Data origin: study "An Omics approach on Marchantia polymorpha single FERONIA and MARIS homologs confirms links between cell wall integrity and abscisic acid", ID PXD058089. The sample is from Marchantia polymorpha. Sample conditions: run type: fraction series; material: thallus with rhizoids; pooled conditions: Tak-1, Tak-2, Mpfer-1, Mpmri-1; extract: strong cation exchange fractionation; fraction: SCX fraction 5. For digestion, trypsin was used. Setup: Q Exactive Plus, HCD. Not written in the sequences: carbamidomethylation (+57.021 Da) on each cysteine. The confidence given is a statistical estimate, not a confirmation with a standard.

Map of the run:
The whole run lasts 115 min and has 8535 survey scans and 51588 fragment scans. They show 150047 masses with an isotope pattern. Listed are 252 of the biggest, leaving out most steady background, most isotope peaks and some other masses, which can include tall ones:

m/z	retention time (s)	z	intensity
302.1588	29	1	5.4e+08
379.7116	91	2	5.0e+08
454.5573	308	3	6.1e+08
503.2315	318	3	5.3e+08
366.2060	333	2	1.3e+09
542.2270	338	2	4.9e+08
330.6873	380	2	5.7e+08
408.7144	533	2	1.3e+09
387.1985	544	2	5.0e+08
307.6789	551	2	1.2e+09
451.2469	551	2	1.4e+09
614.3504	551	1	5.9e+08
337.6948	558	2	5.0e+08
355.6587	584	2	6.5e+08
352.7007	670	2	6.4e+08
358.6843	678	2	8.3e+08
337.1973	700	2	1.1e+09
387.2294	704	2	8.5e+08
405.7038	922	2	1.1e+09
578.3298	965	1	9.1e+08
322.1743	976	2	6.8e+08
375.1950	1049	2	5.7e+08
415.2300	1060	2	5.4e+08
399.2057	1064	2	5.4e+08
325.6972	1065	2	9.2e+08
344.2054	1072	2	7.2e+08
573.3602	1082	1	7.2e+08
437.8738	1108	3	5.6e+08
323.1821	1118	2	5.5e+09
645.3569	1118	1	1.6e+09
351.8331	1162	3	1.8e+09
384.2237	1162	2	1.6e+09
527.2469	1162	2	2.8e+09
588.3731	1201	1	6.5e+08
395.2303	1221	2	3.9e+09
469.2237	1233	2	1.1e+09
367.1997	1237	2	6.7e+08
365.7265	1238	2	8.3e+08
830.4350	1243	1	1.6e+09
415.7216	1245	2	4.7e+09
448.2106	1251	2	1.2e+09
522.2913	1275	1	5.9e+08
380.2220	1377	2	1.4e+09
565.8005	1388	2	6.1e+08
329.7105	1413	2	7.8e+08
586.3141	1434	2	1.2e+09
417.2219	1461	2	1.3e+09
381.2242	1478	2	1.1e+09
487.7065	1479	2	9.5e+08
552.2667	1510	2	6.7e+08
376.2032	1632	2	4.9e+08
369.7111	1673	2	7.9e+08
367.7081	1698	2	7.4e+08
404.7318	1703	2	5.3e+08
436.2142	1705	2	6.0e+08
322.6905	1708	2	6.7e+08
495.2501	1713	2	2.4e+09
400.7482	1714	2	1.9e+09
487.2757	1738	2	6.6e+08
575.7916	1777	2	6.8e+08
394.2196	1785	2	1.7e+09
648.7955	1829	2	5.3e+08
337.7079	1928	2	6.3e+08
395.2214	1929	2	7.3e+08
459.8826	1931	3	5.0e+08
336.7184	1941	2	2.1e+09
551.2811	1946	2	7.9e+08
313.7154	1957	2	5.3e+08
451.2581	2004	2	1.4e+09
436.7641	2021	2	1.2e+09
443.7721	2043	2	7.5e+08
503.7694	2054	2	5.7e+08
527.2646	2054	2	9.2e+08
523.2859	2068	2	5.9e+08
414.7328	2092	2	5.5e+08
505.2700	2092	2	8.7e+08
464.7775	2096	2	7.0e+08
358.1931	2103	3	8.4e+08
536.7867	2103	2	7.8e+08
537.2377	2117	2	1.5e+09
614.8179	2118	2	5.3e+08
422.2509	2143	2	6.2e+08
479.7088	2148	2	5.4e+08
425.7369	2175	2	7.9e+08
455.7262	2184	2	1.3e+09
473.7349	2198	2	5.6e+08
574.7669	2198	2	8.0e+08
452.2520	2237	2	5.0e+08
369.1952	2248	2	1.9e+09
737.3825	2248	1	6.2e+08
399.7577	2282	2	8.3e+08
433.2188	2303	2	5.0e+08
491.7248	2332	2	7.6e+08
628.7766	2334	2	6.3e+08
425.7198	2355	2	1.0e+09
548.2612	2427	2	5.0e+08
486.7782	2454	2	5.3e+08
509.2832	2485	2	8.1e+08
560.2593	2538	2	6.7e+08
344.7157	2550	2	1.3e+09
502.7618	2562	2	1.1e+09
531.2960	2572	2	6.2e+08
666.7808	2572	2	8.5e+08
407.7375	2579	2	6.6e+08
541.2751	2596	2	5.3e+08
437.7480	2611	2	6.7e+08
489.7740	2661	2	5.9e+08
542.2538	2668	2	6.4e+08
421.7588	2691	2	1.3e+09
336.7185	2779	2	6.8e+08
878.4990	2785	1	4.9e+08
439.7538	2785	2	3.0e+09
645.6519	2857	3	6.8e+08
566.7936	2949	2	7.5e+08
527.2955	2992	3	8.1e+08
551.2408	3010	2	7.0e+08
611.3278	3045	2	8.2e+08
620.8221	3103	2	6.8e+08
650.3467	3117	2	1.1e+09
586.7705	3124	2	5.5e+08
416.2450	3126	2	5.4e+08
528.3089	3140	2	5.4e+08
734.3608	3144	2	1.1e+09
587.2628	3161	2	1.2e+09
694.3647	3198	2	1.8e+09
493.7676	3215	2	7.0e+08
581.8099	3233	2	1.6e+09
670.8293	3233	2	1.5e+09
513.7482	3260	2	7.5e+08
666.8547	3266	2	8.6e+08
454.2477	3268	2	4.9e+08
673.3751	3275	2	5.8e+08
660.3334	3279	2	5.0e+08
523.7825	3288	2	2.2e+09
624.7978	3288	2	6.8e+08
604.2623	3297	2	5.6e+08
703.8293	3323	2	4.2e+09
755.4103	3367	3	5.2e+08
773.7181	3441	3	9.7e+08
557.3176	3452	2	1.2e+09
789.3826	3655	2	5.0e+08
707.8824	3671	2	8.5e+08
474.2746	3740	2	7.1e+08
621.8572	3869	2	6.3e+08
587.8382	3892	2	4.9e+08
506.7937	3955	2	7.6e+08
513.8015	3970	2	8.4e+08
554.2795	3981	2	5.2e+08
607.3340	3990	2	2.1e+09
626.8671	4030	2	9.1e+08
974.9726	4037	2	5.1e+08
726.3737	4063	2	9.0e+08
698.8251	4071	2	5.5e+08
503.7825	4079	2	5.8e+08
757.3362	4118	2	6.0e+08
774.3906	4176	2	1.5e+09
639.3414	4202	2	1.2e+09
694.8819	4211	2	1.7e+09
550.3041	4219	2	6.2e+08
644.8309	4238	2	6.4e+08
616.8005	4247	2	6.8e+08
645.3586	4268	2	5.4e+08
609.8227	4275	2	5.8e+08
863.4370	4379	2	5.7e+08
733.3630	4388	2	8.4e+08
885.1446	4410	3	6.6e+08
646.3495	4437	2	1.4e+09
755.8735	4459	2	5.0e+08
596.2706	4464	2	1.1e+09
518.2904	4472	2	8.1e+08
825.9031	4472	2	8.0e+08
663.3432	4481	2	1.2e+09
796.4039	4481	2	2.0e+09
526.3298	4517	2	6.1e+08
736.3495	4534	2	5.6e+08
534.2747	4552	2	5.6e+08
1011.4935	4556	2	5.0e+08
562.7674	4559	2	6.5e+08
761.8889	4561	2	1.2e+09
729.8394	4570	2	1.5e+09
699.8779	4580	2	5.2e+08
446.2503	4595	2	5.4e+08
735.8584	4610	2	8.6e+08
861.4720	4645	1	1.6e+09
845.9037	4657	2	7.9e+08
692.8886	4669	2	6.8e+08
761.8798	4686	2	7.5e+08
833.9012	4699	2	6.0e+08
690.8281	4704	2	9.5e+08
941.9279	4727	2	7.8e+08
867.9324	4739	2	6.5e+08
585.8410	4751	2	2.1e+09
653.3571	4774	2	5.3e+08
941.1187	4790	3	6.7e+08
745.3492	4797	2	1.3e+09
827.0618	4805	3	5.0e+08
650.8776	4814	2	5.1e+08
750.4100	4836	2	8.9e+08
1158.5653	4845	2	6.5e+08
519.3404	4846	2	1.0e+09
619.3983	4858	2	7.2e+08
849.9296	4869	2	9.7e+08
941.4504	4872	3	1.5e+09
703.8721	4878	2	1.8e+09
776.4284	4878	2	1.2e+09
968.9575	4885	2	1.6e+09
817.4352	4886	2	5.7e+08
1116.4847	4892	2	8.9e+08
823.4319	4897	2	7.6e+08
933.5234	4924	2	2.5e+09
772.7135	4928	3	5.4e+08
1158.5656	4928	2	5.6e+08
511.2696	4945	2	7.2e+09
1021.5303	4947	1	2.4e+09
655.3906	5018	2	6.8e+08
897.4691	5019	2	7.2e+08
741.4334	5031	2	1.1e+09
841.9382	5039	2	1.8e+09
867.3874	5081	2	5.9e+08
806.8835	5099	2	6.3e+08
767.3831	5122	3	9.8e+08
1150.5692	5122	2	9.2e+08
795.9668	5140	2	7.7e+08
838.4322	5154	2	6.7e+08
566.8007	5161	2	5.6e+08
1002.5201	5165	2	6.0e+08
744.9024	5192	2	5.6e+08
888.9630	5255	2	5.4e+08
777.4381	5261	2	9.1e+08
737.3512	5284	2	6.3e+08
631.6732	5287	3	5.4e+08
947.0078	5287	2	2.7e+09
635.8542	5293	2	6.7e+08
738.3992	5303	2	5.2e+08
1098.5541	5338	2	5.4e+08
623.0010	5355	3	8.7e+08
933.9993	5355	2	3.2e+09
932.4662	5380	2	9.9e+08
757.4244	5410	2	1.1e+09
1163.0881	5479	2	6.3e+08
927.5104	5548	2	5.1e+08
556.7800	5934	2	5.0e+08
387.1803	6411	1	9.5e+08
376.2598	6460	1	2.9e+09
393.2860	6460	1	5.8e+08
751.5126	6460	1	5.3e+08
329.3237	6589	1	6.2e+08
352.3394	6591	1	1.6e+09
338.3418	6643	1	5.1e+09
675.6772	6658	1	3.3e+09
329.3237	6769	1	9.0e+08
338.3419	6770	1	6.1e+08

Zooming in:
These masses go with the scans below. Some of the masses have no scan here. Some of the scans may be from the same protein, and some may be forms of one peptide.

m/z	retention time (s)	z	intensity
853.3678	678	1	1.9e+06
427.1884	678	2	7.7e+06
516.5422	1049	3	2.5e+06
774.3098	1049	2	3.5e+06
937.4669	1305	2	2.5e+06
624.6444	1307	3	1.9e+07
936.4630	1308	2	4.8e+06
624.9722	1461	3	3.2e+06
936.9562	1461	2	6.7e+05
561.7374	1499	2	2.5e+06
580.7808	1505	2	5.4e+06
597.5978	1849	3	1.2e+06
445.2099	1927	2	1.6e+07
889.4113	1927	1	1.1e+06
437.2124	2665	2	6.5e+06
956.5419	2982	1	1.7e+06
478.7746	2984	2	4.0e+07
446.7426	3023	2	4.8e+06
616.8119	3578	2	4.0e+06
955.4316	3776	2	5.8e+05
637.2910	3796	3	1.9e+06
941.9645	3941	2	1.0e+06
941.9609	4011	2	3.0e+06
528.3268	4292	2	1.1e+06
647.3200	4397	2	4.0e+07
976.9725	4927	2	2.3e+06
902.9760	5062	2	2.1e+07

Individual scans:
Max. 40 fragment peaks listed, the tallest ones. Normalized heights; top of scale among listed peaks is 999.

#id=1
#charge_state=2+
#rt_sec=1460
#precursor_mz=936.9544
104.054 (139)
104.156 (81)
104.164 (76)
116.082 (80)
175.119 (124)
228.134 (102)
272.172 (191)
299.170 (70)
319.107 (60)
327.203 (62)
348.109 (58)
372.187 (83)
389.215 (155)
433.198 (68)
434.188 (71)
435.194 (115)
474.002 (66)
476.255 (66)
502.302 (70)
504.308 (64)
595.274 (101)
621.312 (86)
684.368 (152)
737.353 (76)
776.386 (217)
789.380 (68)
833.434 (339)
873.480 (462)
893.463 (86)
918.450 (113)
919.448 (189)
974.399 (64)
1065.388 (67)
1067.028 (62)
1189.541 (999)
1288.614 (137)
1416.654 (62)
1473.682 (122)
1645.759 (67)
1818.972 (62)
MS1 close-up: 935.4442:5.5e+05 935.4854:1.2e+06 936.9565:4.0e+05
Fragment matches: 1189.541 y11, 776.386 y6, 684.368 b7, 1288.614 y12, 175.119 y1, 1473.682 y14, 228.134 b2, 595.274 y11++, 737.353 y14++, 299.170 b3, 1645.759 y16, 1416.654 y13
Possible identities:
  VQATGQVPSGGN(deam)SEEQKR (prob. 85%)
From: threonine--tRNA ligase (Mp_1g23020, A0AAF6ATB1)

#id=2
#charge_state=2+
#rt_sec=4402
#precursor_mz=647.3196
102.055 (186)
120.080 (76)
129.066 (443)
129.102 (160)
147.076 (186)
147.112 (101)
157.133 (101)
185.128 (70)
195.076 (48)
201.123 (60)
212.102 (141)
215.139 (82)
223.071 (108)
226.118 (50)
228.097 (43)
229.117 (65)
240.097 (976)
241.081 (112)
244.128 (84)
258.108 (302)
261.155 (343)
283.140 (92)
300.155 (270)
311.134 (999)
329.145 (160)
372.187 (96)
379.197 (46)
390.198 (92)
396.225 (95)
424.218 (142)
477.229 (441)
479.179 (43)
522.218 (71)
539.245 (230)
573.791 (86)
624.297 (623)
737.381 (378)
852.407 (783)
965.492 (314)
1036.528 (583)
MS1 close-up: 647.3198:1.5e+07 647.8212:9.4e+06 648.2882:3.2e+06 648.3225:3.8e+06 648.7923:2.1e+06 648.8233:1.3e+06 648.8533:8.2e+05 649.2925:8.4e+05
Fragment matches: 311.134 b3-H2O, 240.097 b2-H2O, 852.407 y7, 624.297 y5, 1036.528 y9, 477.229 y4, 737.381 y6, 261.155 y2, 965.492 y8, 258.108 b2, 300.155 int(ALD), 539.245 b5-H2O, 102.055 a1, 129.102 y1-H2O, 329.145 b3, 424.218 b4-H2O, 241.081 b2-NH3, 147.112 y1, 157.133 int(AL-CO), 372.187 y3-H2O, 390.198 y3, 573.791 y10-H2O++, 244.128 y2-NH3, 120.080 imm(F), 185.128 int(AL), 229.117 int(LD), 201.123 int(LD-CO)
Possible identities:
  EQALDIFSENK (prob. 99%)
From: threonine--tRNA ligase (Mp_1g23020, A0AAF6ATB1)

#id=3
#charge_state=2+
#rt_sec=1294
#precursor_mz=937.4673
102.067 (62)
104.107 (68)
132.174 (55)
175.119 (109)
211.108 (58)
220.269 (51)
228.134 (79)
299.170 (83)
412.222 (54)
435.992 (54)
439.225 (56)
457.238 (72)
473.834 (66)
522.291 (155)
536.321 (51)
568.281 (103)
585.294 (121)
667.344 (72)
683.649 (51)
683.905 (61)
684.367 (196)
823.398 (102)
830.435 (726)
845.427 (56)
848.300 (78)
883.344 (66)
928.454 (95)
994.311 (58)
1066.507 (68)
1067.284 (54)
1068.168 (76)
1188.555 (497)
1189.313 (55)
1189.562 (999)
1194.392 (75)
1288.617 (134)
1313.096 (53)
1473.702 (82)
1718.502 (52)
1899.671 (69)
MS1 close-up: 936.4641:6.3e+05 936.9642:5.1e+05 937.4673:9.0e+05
Fragment matches: 1189.562 y11 M+1, 1188.555 y11, 684.367 b7, 585.294 b6, 175.119 y1, 299.170 b3, 228.134 b2, 667.344 b7-NH3, 457.238 b5, 211.108 b2-NH3, 439.225 b5-H2O
Possible identities:
  VQATGQVPSGGNSEEQKR as its M+2 isotope (prob. 90%)
From: threonine--tRNA ligase (Mp_1g23020, A0AAF6ATB1)

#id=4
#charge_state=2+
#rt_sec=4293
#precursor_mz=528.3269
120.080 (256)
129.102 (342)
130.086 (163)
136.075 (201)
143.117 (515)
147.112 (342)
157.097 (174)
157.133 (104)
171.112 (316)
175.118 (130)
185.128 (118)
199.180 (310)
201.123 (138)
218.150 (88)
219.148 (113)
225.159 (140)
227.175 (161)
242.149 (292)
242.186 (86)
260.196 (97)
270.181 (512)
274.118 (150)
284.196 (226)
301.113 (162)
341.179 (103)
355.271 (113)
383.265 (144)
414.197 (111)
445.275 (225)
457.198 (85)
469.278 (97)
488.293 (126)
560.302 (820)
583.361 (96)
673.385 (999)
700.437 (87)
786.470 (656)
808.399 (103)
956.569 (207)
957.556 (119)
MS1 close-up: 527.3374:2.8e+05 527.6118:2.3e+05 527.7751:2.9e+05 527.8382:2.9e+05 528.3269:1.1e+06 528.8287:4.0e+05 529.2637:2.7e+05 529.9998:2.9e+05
Fragment matches: 673.385 y6, 560.302 y5, 786.470 y7, 143.117 int(GI-CO), 270.181 b3, 129.102 a2, 147.112 y1, 171.112 int(GI), 199.180 int(II-CO), 242.149 int(QL), 284.196 int(GII), 445.275 y4, 956.569 y9, 157.097 b2, 130.086 y1-NH3, 301.113 int(N(deam)GQ), 227.175 int(II), 383.265 b4, 355.271 a4, 414.197 int(IN(deam)GQ), 260.196 y2, 242.186 a3
Possible identities:
  VGIIIN(deam)GQLK (prob. 99%)
From: ABC transporter domain-containing protein (AXG93_3228s1200, A0A176WIX2)

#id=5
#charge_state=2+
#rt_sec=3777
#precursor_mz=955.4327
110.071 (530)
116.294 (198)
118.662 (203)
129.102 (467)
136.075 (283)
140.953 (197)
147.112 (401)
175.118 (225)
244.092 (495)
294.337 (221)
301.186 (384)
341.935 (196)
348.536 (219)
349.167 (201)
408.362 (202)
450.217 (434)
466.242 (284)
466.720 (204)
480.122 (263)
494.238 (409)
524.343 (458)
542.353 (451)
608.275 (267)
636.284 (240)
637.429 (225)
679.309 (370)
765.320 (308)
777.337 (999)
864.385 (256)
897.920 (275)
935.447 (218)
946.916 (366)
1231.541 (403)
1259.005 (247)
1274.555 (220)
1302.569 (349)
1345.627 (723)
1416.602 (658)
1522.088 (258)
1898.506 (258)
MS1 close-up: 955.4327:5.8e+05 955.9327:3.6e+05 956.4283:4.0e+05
Fragment matches: 777.337 y14++, 1345.627 b12, 1416.602 y13, 110.071 imm(H), 244.092 b2, 129.102 y1-H2O, 450.217 y4, 494.238 b4, 1231.541 y11, 147.112 y1, 679.309 b6, 946.916 p-NH3++, 1302.569 y12, 765.320 y7, 136.075 imm(Y), 897.920 y16++, 608.275 b5, 864.385 y8, 636.284 y6, 1274.555 b11, 349.167 y3
Possible identities:
  DQLHNAGFYVEADTSDK (prob. 99%)
From: threonine--tRNA ligase (Mp_1g23020, A0AAF6ATB1)

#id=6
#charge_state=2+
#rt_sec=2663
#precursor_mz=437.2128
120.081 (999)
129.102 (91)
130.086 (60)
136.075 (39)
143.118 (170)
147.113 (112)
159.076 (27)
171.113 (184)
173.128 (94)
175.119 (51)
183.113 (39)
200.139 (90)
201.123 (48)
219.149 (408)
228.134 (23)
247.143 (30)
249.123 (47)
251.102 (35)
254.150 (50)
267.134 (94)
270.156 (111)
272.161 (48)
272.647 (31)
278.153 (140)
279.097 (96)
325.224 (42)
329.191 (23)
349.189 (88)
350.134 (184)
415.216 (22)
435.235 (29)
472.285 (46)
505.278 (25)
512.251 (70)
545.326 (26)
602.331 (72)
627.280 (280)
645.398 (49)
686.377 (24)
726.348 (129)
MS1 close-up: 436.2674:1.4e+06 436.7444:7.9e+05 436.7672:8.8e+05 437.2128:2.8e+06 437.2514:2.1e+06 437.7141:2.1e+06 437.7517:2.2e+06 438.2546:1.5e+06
Fragment matches: 120.081 imm(F), 219.149 a2, 627.280 y5, 350.134 int(DYA), 278.153 y2, 726.348 y6, 147.113 y1, 279.097 int(DY), 129.102 y1-H2O, 349.189 y3, 512.251 y4, 130.086 y1-NH3, 136.075 imm(Y), 251.102 int(DY-CO), 247.143 b2
Possible identities:
  FVDYAMK (prob. 99%)
From: threonine--tRNA ligase (Mp_1g23020, A0AAF6ATB1)

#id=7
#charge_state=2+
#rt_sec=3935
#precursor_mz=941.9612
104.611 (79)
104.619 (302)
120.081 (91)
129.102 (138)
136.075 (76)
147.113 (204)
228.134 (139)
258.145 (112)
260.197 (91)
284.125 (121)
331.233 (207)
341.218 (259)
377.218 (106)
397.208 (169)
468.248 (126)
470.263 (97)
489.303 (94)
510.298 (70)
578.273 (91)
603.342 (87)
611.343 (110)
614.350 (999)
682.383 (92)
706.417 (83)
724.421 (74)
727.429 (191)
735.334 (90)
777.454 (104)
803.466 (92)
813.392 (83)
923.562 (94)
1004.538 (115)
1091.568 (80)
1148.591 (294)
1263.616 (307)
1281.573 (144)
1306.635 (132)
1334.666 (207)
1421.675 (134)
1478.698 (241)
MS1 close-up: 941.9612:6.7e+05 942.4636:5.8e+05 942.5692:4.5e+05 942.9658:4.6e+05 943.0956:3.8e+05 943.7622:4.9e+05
Fragment matches: 1263.616 y13, 1148.591 y12, 1478.698 y16, 1334.666 y14, 331.233 y3, 147.113 y1, 129.102 y1-H2O, 1421.675 y15, 1004.538 y10, 258.145 b3, 489.303 y5, 803.466 y8, 260.197 y2, 120.081 imm(F), 735.334 b8, 603.342 y6, 813.392 y17++, 1091.568 y11
Possible identities:
  LGSFGSAN(deam)GSSNSLNSAAIK (prob. 99%)
From: Arf-GAP domain-containing protein (Mp_5g14170, A0AAF6BI78)

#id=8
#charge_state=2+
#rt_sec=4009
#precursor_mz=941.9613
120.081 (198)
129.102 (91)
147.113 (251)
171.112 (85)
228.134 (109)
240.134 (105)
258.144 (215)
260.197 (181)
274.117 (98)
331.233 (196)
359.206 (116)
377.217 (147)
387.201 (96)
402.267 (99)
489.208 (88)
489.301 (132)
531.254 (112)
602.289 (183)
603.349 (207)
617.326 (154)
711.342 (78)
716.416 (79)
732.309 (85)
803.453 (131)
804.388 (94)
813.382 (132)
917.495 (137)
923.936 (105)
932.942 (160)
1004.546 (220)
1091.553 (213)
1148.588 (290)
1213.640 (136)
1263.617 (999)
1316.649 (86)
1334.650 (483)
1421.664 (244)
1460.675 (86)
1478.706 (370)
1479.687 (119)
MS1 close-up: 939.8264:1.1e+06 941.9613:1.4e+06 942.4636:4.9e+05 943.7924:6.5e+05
The same precursor as scan 7. Recurring here: that scan's y10, y11, y12, y13, y14, y15, y16 and y17++.
Fragment matches: 1263.617 y13, 1334.650 y14, 1478.706 y16, 1148.588 y12, 147.113 y1, 1421.664 y15, 1004.546 y10, 258.144 b3, 1091.553 y11, 603.349 y6, 120.081 imm(F), 331.233 y3, 602.289 b7-H2O, 260.197 y2, 932.942 p-H2O++, 917.495 y9, 489.301 y5, 813.382 y17++, 803.453 y8, 531.254 b6-H2O, 228.134 int(LN), 240.134 b3-H2O, 402.267 y4, 387.201 b4-H2O, 804.388 y17-H2O++, 129.102 y1-H2O, 1316.649 y14-H2O, 1460.675 y16-H2O, 171.112 b2, 716.416 y7, 711.342 y15++
Possible identities:
  LGSFGSAN(deam)GSSNSLNSAAIK (prob. 99%)
From: Arf-GAP domain-containing protein (Mp_5g14170, A0AAF6BI78)

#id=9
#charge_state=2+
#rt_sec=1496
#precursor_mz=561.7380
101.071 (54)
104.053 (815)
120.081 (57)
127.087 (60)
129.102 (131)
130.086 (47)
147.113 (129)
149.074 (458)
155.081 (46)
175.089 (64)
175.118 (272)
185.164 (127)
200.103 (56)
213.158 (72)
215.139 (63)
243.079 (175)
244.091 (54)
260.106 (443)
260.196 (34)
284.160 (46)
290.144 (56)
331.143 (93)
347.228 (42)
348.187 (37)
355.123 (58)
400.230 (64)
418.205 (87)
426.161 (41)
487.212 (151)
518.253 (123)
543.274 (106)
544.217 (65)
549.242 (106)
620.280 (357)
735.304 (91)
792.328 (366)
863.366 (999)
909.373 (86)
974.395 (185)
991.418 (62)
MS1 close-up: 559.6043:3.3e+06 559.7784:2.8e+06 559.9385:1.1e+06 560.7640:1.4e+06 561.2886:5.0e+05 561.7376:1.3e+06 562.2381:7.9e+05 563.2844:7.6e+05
Fragment matches: 863.366 y8, 104.053 imm(M), 260.106 b2, 792.328 y7, 620.280 y5, 175.118 y1, 974.395 y9-NH3, 243.079 b2-NH3, 487.212 y9-H2O++, 549.242 y4, 331.143 b3, 735.304 y6, 418.205 y3, 991.418 y9, 200.103 int(QA), 290.144 y2, 101.071 imm(Q), 244.091 int(QD)
Possible identities:
  MQAGDAMQDR (prob. 99%)
From: Phospholipase D (AXG93_1080s1050, A0A176W3U9)

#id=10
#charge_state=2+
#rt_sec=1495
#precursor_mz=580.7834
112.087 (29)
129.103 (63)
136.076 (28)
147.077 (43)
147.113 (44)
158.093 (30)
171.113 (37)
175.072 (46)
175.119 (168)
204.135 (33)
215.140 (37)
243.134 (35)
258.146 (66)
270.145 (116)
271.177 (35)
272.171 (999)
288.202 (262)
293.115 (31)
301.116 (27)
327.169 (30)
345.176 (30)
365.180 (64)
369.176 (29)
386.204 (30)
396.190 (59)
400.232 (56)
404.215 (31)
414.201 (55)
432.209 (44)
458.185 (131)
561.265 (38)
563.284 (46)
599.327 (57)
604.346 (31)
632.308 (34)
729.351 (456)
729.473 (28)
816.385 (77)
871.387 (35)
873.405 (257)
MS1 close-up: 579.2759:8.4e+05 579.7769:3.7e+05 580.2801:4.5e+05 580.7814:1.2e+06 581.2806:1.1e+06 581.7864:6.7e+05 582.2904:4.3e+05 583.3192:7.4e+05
Fragment matches: 272.171 y2, 729.351 y7, 873.405 y9, 175.119 y1, 458.185 int(PASSD), 270.145 b3-H2O, 816.385 y8, 258.146 int(SLG), 365.180 y7++, 414.201 b5-H2O, 175.072 b2, 432.209 b5, 147.077 a2, 561.265 y5, 171.113 int(LG), 871.387 b10-H2O, 632.308 y6, 404.215 a5, 327.169 b4-H2O, 345.176 b4, 158.093 y1-NH3, 112.087 imm(R-NH3)
Possible identities:
  SSLGSPASSDPR (prob. 99%)
From: Arf-GAP domain-containing protein (Mp_5g14170, A0AAF6BI78)

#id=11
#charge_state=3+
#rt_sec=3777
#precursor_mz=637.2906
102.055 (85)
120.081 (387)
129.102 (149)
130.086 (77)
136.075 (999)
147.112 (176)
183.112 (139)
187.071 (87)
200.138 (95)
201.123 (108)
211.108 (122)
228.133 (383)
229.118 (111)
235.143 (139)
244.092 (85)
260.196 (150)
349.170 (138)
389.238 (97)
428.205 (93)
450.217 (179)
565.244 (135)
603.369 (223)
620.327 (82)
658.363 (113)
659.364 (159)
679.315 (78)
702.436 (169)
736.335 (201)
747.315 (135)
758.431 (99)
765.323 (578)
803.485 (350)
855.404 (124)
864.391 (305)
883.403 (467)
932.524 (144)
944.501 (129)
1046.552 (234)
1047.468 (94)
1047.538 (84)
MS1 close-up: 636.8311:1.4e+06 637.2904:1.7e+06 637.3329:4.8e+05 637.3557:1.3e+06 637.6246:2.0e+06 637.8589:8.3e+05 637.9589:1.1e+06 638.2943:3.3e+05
Same neutral mass as scan 5, at another charge and at about the same time. Shared peaks include scan 5's b2, b6, y1, y3, y4, y7 and y8.
Fragment matches: 136.075 imm(Y), 765.323 y7, 883.403 b8, 120.081 imm(F), 864.391 y8, 736.335 b7, 450.217 y4, 147.112 y1, 129.102 y1-H2O, 349.170 y3, 565.244 y5, 747.315 y7-H2O, 855.404 a8, 211.108 int(VE-H2O), 229.118 int(VE), 201.123 int(VE-CO), 187.071 int(AD), 102.055 imm(E), 244.092 b2, 679.315 b6, 130.086 y1-NH3
Possible identities:
  DQLHNAGFYVEADTSDK (prob. 99%)
From: threonine--tRNA ligase (Mp_1g23020, A0AAF6ATB1)
Likely also present: LNNETVTIELK [z=2] - 228.133 b2, 260.196 y2, 389.238 y3, 603.369 y5, 702.436 y6, 803.485 y7, 932.524 y8

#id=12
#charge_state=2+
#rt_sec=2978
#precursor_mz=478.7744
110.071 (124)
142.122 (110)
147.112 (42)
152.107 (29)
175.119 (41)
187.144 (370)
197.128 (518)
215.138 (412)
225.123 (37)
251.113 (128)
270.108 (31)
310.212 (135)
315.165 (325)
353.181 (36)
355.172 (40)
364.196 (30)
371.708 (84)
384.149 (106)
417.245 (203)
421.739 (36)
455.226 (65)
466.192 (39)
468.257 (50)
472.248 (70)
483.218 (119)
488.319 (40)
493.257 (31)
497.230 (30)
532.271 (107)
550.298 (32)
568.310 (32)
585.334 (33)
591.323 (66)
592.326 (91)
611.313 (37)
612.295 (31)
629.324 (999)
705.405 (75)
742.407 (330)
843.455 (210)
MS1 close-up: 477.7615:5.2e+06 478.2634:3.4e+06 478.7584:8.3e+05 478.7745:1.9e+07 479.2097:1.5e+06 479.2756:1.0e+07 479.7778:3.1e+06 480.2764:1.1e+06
Fragment matches: 629.324 y6, 197.128 b2-H2O, 215.138 b2, 187.144 a2, 742.407 y7, 315.165 y6++, 843.455 y8, 417.245 y4, 310.212 b3-H2O, 483.218 int(PDGNV), 532.271 y5, 384.149 int(PDGN), 371.708 y7++, 147.112 y1, 611.313 y6-H2O, 270.108 int(PDG), 612.295 y6-NH3
Possible identities:
  ITLPDGNVK (prob. 99%)
From: threonine--tRNA ligase (Mp_1g23020, A0AAF6ATB1)

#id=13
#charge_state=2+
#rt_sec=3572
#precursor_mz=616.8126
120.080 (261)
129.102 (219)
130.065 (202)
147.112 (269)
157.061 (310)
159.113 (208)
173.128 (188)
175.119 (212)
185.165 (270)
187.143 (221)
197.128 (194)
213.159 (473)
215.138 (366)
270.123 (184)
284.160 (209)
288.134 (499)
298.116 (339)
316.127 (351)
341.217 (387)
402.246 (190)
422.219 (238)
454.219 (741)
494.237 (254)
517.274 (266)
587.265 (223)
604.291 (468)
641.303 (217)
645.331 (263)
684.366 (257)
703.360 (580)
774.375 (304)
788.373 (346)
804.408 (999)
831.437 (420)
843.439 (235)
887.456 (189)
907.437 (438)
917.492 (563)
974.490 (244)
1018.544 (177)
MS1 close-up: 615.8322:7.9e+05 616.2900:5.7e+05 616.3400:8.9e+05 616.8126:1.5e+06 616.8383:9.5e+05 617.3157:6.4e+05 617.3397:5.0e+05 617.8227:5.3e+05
Fragment matches: 804.408 y7, 703.360 y6, 917.492 y8, 288.134 a2, 604.291 y5, 316.127 b2, 298.116 b2-H2O, 147.112 y1, 587.265 y5-NH3, 129.102 y1-H2O
Possible identities:
  EWLTVQEEAK (prob. 99%)
From: threonine--tRNA ligase (Mp_1g23020, A0AAF6ATB1)

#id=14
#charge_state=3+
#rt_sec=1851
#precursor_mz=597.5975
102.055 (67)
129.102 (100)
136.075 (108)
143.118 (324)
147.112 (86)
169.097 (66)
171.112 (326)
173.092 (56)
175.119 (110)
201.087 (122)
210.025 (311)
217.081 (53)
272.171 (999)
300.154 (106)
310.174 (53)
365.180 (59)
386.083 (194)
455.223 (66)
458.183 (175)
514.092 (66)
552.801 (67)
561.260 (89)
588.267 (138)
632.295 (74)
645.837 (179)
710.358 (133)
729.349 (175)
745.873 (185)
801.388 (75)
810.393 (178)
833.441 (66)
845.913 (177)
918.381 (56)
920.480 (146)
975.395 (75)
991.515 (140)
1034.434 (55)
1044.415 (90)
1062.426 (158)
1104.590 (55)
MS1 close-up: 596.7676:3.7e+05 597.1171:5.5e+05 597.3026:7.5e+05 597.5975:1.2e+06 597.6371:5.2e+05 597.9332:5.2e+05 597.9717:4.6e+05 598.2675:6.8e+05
Compared with scan 10, the neutral mass is about 630.22 Da heavier. Shared peaks include scan 10's y1, y2, y5, y6, y7 and y7++. Shifted by that mass: that scan's b4 to 975.395 (b9 here), b5 to 1062.426 (b10 here).
Fragment matches: 272.171 y2, 458.183 int(PASSD), 729.349 y7, 1062.426 b10, 175.119 y1, 1044.415 b10-H2O, 561.260 y5, 975.395 b9, 632.295 y6, 102.055 imm(E), 365.180 y7++, 918.381 b8, 1034.434 a10, 217.081 a2
Possible identities:
  DEDDRSSLGSPASSDPR (prob. 90%)
From: Arf-GAP domain-containing protein (Mp_5g14170, A0AAF6BI78)

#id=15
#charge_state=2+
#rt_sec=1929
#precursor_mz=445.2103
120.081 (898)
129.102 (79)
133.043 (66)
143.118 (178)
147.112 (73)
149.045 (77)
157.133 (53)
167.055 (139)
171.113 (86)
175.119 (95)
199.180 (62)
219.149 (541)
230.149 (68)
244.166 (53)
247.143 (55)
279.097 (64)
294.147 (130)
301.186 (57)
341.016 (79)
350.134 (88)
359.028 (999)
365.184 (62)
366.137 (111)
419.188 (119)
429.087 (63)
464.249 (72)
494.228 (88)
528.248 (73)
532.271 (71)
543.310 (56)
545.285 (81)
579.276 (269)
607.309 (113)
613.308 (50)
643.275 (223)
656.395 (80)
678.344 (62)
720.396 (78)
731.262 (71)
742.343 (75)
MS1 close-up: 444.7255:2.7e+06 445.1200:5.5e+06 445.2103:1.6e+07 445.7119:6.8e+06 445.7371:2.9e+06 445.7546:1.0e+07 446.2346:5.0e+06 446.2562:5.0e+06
Against scan 6, the neutral mass is about 16.00 Da heavier. Shared peaks include that scan's b2 and y1. Shifted by that mass: that scan's y2 to 294.147, y3 to 365.184, y4 to 528.248, y5 to 643.275, y6 to 742.343.
Fragment matches: 120.081 imm(F), 219.149 a2, 579.276 y5-CH4SO, 643.275 y5, 294.147 y2, 350.134 int(DYA), 129.102 y1-H2O, 742.343 y6, 147.112 y1, 528.248 y4, 464.249 y4-CH4SO, 230.149 y2-CH4SO, 365.184 y3, 678.344 y6-CH4SO, 301.186 y3-CH4SO, 247.143 b2
Possible identities:
  FVDYAM(ox)K (prob. 99%)
From: threonine--tRNA ligase (Mp_1g23020, A0AAF6ATB1)

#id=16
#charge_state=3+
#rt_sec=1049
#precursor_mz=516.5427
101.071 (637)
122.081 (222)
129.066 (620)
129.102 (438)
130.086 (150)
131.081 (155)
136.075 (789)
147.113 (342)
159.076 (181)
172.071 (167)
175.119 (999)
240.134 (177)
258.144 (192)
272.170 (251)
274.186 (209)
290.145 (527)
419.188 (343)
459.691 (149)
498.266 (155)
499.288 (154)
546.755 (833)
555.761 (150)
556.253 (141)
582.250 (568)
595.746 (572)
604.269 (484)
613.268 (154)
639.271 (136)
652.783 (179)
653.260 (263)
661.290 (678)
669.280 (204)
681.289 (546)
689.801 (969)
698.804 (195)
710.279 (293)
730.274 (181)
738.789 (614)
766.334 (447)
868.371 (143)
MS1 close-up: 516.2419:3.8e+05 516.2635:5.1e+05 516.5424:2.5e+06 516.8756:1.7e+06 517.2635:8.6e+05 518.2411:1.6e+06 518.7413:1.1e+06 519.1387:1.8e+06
Fragment matches: 175.119 y1, 689.801 y12-H3PO4++, 546.755 y9-H3PO4++, 136.075 imm(Y), 661.290 y11-H3PO4++, 101.071 a2, 129.066 b2, 738.789 y12++, 595.746 y9++, 582.250 y4, 290.145 y2, 604.269 y10-H3PO4++, 766.334 y6, 419.188 y3, 710.279 y11++, 653.260 y10++, 669.280 y5, 730.274 y12-NH3++, 172.071 int(GN)
Possible identities:
  AGNDTRS(ph)PSYEDR (prob. 90%)
  AGNDT(ph)RSPSYEDR (prob. 5%)
Too few site-determining ions to place the modification firmly.
From: Arf-GAP domain-containing protein (Mp_5g14170, A0AAF6BI78)

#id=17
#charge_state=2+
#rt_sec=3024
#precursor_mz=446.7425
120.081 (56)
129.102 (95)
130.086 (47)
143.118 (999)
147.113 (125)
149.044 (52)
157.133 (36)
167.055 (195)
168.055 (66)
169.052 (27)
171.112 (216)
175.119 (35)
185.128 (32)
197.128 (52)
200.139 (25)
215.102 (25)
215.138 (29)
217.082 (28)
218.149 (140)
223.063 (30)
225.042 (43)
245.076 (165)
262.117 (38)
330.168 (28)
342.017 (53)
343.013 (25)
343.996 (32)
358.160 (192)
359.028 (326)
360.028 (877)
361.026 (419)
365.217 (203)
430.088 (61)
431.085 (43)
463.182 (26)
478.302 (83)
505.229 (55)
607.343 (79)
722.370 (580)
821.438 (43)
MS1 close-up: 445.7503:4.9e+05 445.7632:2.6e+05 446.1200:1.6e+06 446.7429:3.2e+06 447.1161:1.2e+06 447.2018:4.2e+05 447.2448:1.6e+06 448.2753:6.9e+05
Fragment matches: 143.118 a2, 722.370 y6, 171.112 b2, 365.217 y3, 358.160 int(DEI), 245.076 int(DE), 218.149 y2, 147.113 y1, 129.102 y1-H2O, 478.302 y4, 607.343 y5, 120.081 imm(F), 505.229 int(DEIF), 130.086 y1-NH3, 821.438 y7, 217.082 int(DE-CO), 200.139 y2-H2O, 215.102 int(VD)
Possible identities:
  AVDEIFAK (prob. 99%)
From: NAD(P)-binding domain-containing protein (Mp_1g16010, A0AAF6AQN5)

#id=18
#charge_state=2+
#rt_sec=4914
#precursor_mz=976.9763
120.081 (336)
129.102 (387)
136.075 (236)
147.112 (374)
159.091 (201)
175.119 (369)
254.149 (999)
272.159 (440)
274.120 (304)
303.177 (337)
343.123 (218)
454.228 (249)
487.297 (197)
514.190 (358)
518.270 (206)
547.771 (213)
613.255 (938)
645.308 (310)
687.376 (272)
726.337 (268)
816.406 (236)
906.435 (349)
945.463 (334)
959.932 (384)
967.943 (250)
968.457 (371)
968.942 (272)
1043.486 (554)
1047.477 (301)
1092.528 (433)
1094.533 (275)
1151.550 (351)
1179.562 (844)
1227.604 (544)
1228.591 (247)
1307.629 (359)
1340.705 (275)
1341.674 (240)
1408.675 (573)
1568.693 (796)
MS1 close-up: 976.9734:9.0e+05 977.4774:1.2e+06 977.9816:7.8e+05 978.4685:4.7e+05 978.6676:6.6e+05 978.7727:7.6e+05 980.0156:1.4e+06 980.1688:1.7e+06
Fragment matches: 254.149 b3-H2O, 1179.562 y11, 1568.693 y14, 1408.675 y13, 272.159 b3, 1092.528 y10, 968.457 p-NH3++, 175.119 y1, 1307.629 y12, 303.177 y3, 120.081 imm(F), 945.463 y9, 645.308 y12-H2O++, 274.120 int(IC), 687.376 y7, 487.297 y5
Possible identities:
  GTLICTQSFEEAEALGAR (prob. 99%)
From: ABC transporter domain-containing protein (AXG93_3228s1200, A0A176WIX2)

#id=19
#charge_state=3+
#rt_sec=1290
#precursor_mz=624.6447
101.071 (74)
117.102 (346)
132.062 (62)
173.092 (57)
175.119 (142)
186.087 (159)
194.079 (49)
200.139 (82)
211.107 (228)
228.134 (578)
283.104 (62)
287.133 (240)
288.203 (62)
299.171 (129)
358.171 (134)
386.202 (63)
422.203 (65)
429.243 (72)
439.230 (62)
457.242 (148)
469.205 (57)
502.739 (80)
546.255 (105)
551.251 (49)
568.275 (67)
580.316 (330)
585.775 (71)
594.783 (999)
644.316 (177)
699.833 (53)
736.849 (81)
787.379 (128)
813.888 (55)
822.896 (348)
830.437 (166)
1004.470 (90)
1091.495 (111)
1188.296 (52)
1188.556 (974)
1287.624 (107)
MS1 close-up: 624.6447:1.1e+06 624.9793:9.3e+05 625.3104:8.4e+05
Relative to scan 1, this peptide measures about 0.98 Da lighter. Shared peaks include scan 1's b2, b3 and y1. Moved by the same mass, divided by the ion's charge: that scan's y11 to 1188.556, y11++ to 594.783, y12 to 1287.624, y14++ to 736.849.
Fragment matches: 594.783 y11++, 1188.556 y11, 228.134 b2, 822.896 y16++, 287.133 int(TGQ), 211.107 b2-NH3, 644.316 y12++, 186.087 int(GQ), 457.242 b5, 175.119 y1, 358.171 int(QATG), 299.171 b3, 787.379 y15++, 1091.495 y10, 1287.624 y12, 546.255 y10++, 1004.470 y9, 200.139 a2, 736.849 y14++, 502.739 y9++, 101.071 imm(Q), 429.243 a5, 585.775 y11-H2O++, 568.275 b6-NH3, 386.202 int(EQK), 439.230 b5-H2O, 173.092 int(AT), 813.888 y16-H2O++, 699.833 y13-NH3++
Possible identities:
  VQATGQVPSGGNSEEQKR (prob. 99%)
From: threonine--tRNA ligase (Mp_1g23020, A0AAF6ATB1)

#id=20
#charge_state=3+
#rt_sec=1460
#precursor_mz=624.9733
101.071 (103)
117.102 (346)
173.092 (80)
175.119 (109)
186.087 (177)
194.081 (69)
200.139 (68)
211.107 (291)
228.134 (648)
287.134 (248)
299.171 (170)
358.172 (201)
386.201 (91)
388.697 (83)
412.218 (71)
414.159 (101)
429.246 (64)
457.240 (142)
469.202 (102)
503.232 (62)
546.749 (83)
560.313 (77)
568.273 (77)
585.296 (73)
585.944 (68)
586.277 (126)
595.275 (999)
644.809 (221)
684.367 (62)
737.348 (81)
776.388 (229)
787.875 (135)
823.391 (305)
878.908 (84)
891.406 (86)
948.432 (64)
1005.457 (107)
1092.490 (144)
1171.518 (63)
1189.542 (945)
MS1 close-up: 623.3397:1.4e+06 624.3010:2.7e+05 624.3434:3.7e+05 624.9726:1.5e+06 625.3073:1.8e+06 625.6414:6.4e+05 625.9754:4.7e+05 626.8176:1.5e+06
The same neutral mass as scan 1, in a different charge state and at about the same time. The peaks in common include that scan's b2, b3, b7, y1, y6, y11, y11++ and y14++.
Fragment matches: 595.275 y11++, 1189.542 y11, 228.134 b2, 823.391 y16++, 211.107 b2-NH3, 287.134 int(TGQ), 776.388 y6, 644.809 y12++, 358.172 int(QATG), 186.087 int(GQ), 299.171 b3, 1092.490 y10, 457.240 b5, 787.875 y15++, 175.119 y1, 1005.457 y9, 101.071 imm(Q), 414.159 int(PSGGN(deam)), 386.201 int(EQK), 878.908 y17-NH3++, 546.749 y10++, 388.697 y6++, 737.348 y14++, 173.092 int(AT), 568.273 b6-NH3, 560.313 y4, 585.296 b6, 412.218 int(QVPS), 200.139 a2, 429.246 a5, 948.432 y8, 684.367 b7, 503.232 y9++
Possible identities:
  VQATGQVPSGGN(deam)SEEQKR (prob. 99%)
From: threonine--tRNA ligase (Mp_1g23020, A0AAF6ATB1)

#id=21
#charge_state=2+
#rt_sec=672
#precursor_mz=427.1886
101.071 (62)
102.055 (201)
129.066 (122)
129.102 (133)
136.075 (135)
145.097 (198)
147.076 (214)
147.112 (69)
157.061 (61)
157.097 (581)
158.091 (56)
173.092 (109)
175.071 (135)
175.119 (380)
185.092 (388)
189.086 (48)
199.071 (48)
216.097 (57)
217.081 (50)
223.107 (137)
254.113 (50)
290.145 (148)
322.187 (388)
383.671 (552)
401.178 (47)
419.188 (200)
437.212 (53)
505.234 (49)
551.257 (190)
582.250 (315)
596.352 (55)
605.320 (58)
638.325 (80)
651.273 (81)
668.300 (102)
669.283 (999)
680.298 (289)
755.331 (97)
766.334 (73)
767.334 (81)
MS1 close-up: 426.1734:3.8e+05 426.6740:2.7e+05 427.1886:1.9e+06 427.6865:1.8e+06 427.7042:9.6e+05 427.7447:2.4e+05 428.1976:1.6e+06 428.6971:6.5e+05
Against scan 16, this peptide measures about 694.24 Da lighter. Recurring here: that scan's y1, y2, y3, y4, y5 and y6.
Fragment matches: 669.283 y5, 157.097 a2, 383.671 y6++, 185.092 b2, 175.119 y1, 582.250 y4, 102.055 imm(E), 419.188 y3, 290.145 y2, 136.075 imm(Y), 651.273 y5-H2O, 766.334 y6, 158.091 y1-NH3, 254.113 b3-H2O, 401.178 y3-H2O
Possible identities:
  SPSYEDR (prob. 99%)
From: Arf-GAP domain-containing protein (Mp_5g14170, A0AAF6BI78)

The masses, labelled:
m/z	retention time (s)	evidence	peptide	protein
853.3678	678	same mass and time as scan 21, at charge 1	SPSYEDR	Arf-GAP domain-containing protein (A0AAF6BI78)
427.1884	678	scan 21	SPSYEDR	Arf-GAP domain-containing protein (A0AAF6BI78)
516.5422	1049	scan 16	AGNDTRS(ph)PSYEDR (site uncertain)	Arf-GAP domain-containing protein (A0AAF6BI78)
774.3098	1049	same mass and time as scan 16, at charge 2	AGNDTRS(ph)PSYEDR (site uncertain)	Arf-GAP domain-containing protein (A0AAF6BI78)
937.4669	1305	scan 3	VQATGQVPSGGNSEEQKR as its M+2 isotope	threonine--tRNA ligase (A0AAF6ATB1)
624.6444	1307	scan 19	VQATGQVPSGGNSEEQKR	threonine--tRNA ligase (A0AAF6ATB1)
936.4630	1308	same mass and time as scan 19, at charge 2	VQATGQVPSGGNSEEQKR	threonine--tRNA ligase (A0AAF6ATB1)
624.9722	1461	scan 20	VQATGQVPSGGN(deam)SEEQKR	threonine--tRNA ligase (A0AAF6ATB1)
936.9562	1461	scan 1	VQATGQVPSGGN(deam)SEEQKR	threonine--tRNA ligase (A0AAF6ATB1)
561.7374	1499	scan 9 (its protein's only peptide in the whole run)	MQAGDAMQDR	Phospholipase D (A0A176W3U9) (rests on one peptide)
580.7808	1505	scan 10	SSLGSPASSDPR	Arf-GAP domain-containing protein (A0AAF6BI78)
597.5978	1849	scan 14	DEDDRSSLGSPASSDPR	Arf-GAP domain-containing protein (A0AAF6BI78)
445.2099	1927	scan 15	FVDYAM(ox)K	threonine--tRNA ligase (A0AAF6ATB1)
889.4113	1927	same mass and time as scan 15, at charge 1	FVDYAM(ox)K	threonine--tRNA ligase (A0AAF6ATB1)
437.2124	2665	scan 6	FVDYAMK	threonine--tRNA ligase (A0AAF6ATB1)
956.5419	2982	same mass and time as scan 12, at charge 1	ITLPDGNVK	threonine--tRNA ligase (A0AAF6ATB1)
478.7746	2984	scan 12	ITLPDGNVK	threonine--tRNA ligase (A0AAF6ATB1)
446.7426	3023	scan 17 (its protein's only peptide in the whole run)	AVDEIFAK	NAD(P)-binding domain-containing protein (A0AAF6AQN5) (rests on one peptide)
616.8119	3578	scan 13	EWLTVQEEAK	threonine--tRNA ligase (A0AAF6ATB1)
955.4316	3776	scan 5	DQLHNAGFYVEADTSDK	threonine--tRNA ligase (A0AAF6ATB1)
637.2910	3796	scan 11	DQLHNAGFYVEADTSDK	threonine--tRNA ligase (A0AAF6ATB1)
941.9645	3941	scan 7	LGSFGSAN(deam)GSSNSLNSAAIK	Arf-GAP domain-containing protein (A0AAF6BI78)
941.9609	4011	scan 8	LGSFGSAN(deam)GSSNSLNSAAIK	Arf-GAP domain-containing protein (A0AAF6BI78)
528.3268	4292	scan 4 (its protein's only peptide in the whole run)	VGIIIN(deam)GQLK	ABC transporter domain-containing protein (A0A176WIX2) (rests on one peptide)
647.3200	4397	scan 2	EQALDIFSENK	threonine--tRNA ligase (A0AAF6ATB1)
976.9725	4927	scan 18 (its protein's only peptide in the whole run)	GTLICTQSFEEAEALGAR	ABC transporter domain-containing protein (A0A176WIX2) (rests on one peptide)
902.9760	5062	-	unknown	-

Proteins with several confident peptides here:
- Scans 1, 2, 3, 5, 6, 11, 12, 13, 15, 19 and 20: 6 peptides of threonine--tRNA ligase (Mp_1g23020, A0AAF6ATB1). These scans cover residues 43-60, 90-98, 231-241, 317-326, 637-643 and 646-662 of its 722 residues.
- Scans 4 and 18: 2 peptides of ABC transporter domain-containing protein (AXG93_3228s1200, A0A176WIX2). These scans cover residues 1649-1676 of its 1798 residues.
- Scans 7, 8, 10, 14, 16 and 21: 5 peptides of Arf-GAP domain-containing protein (Mp_5g14170, A0AAF6BI78). These scans cover residues 159-171, 309-325 and 333-352 of its 723 residues.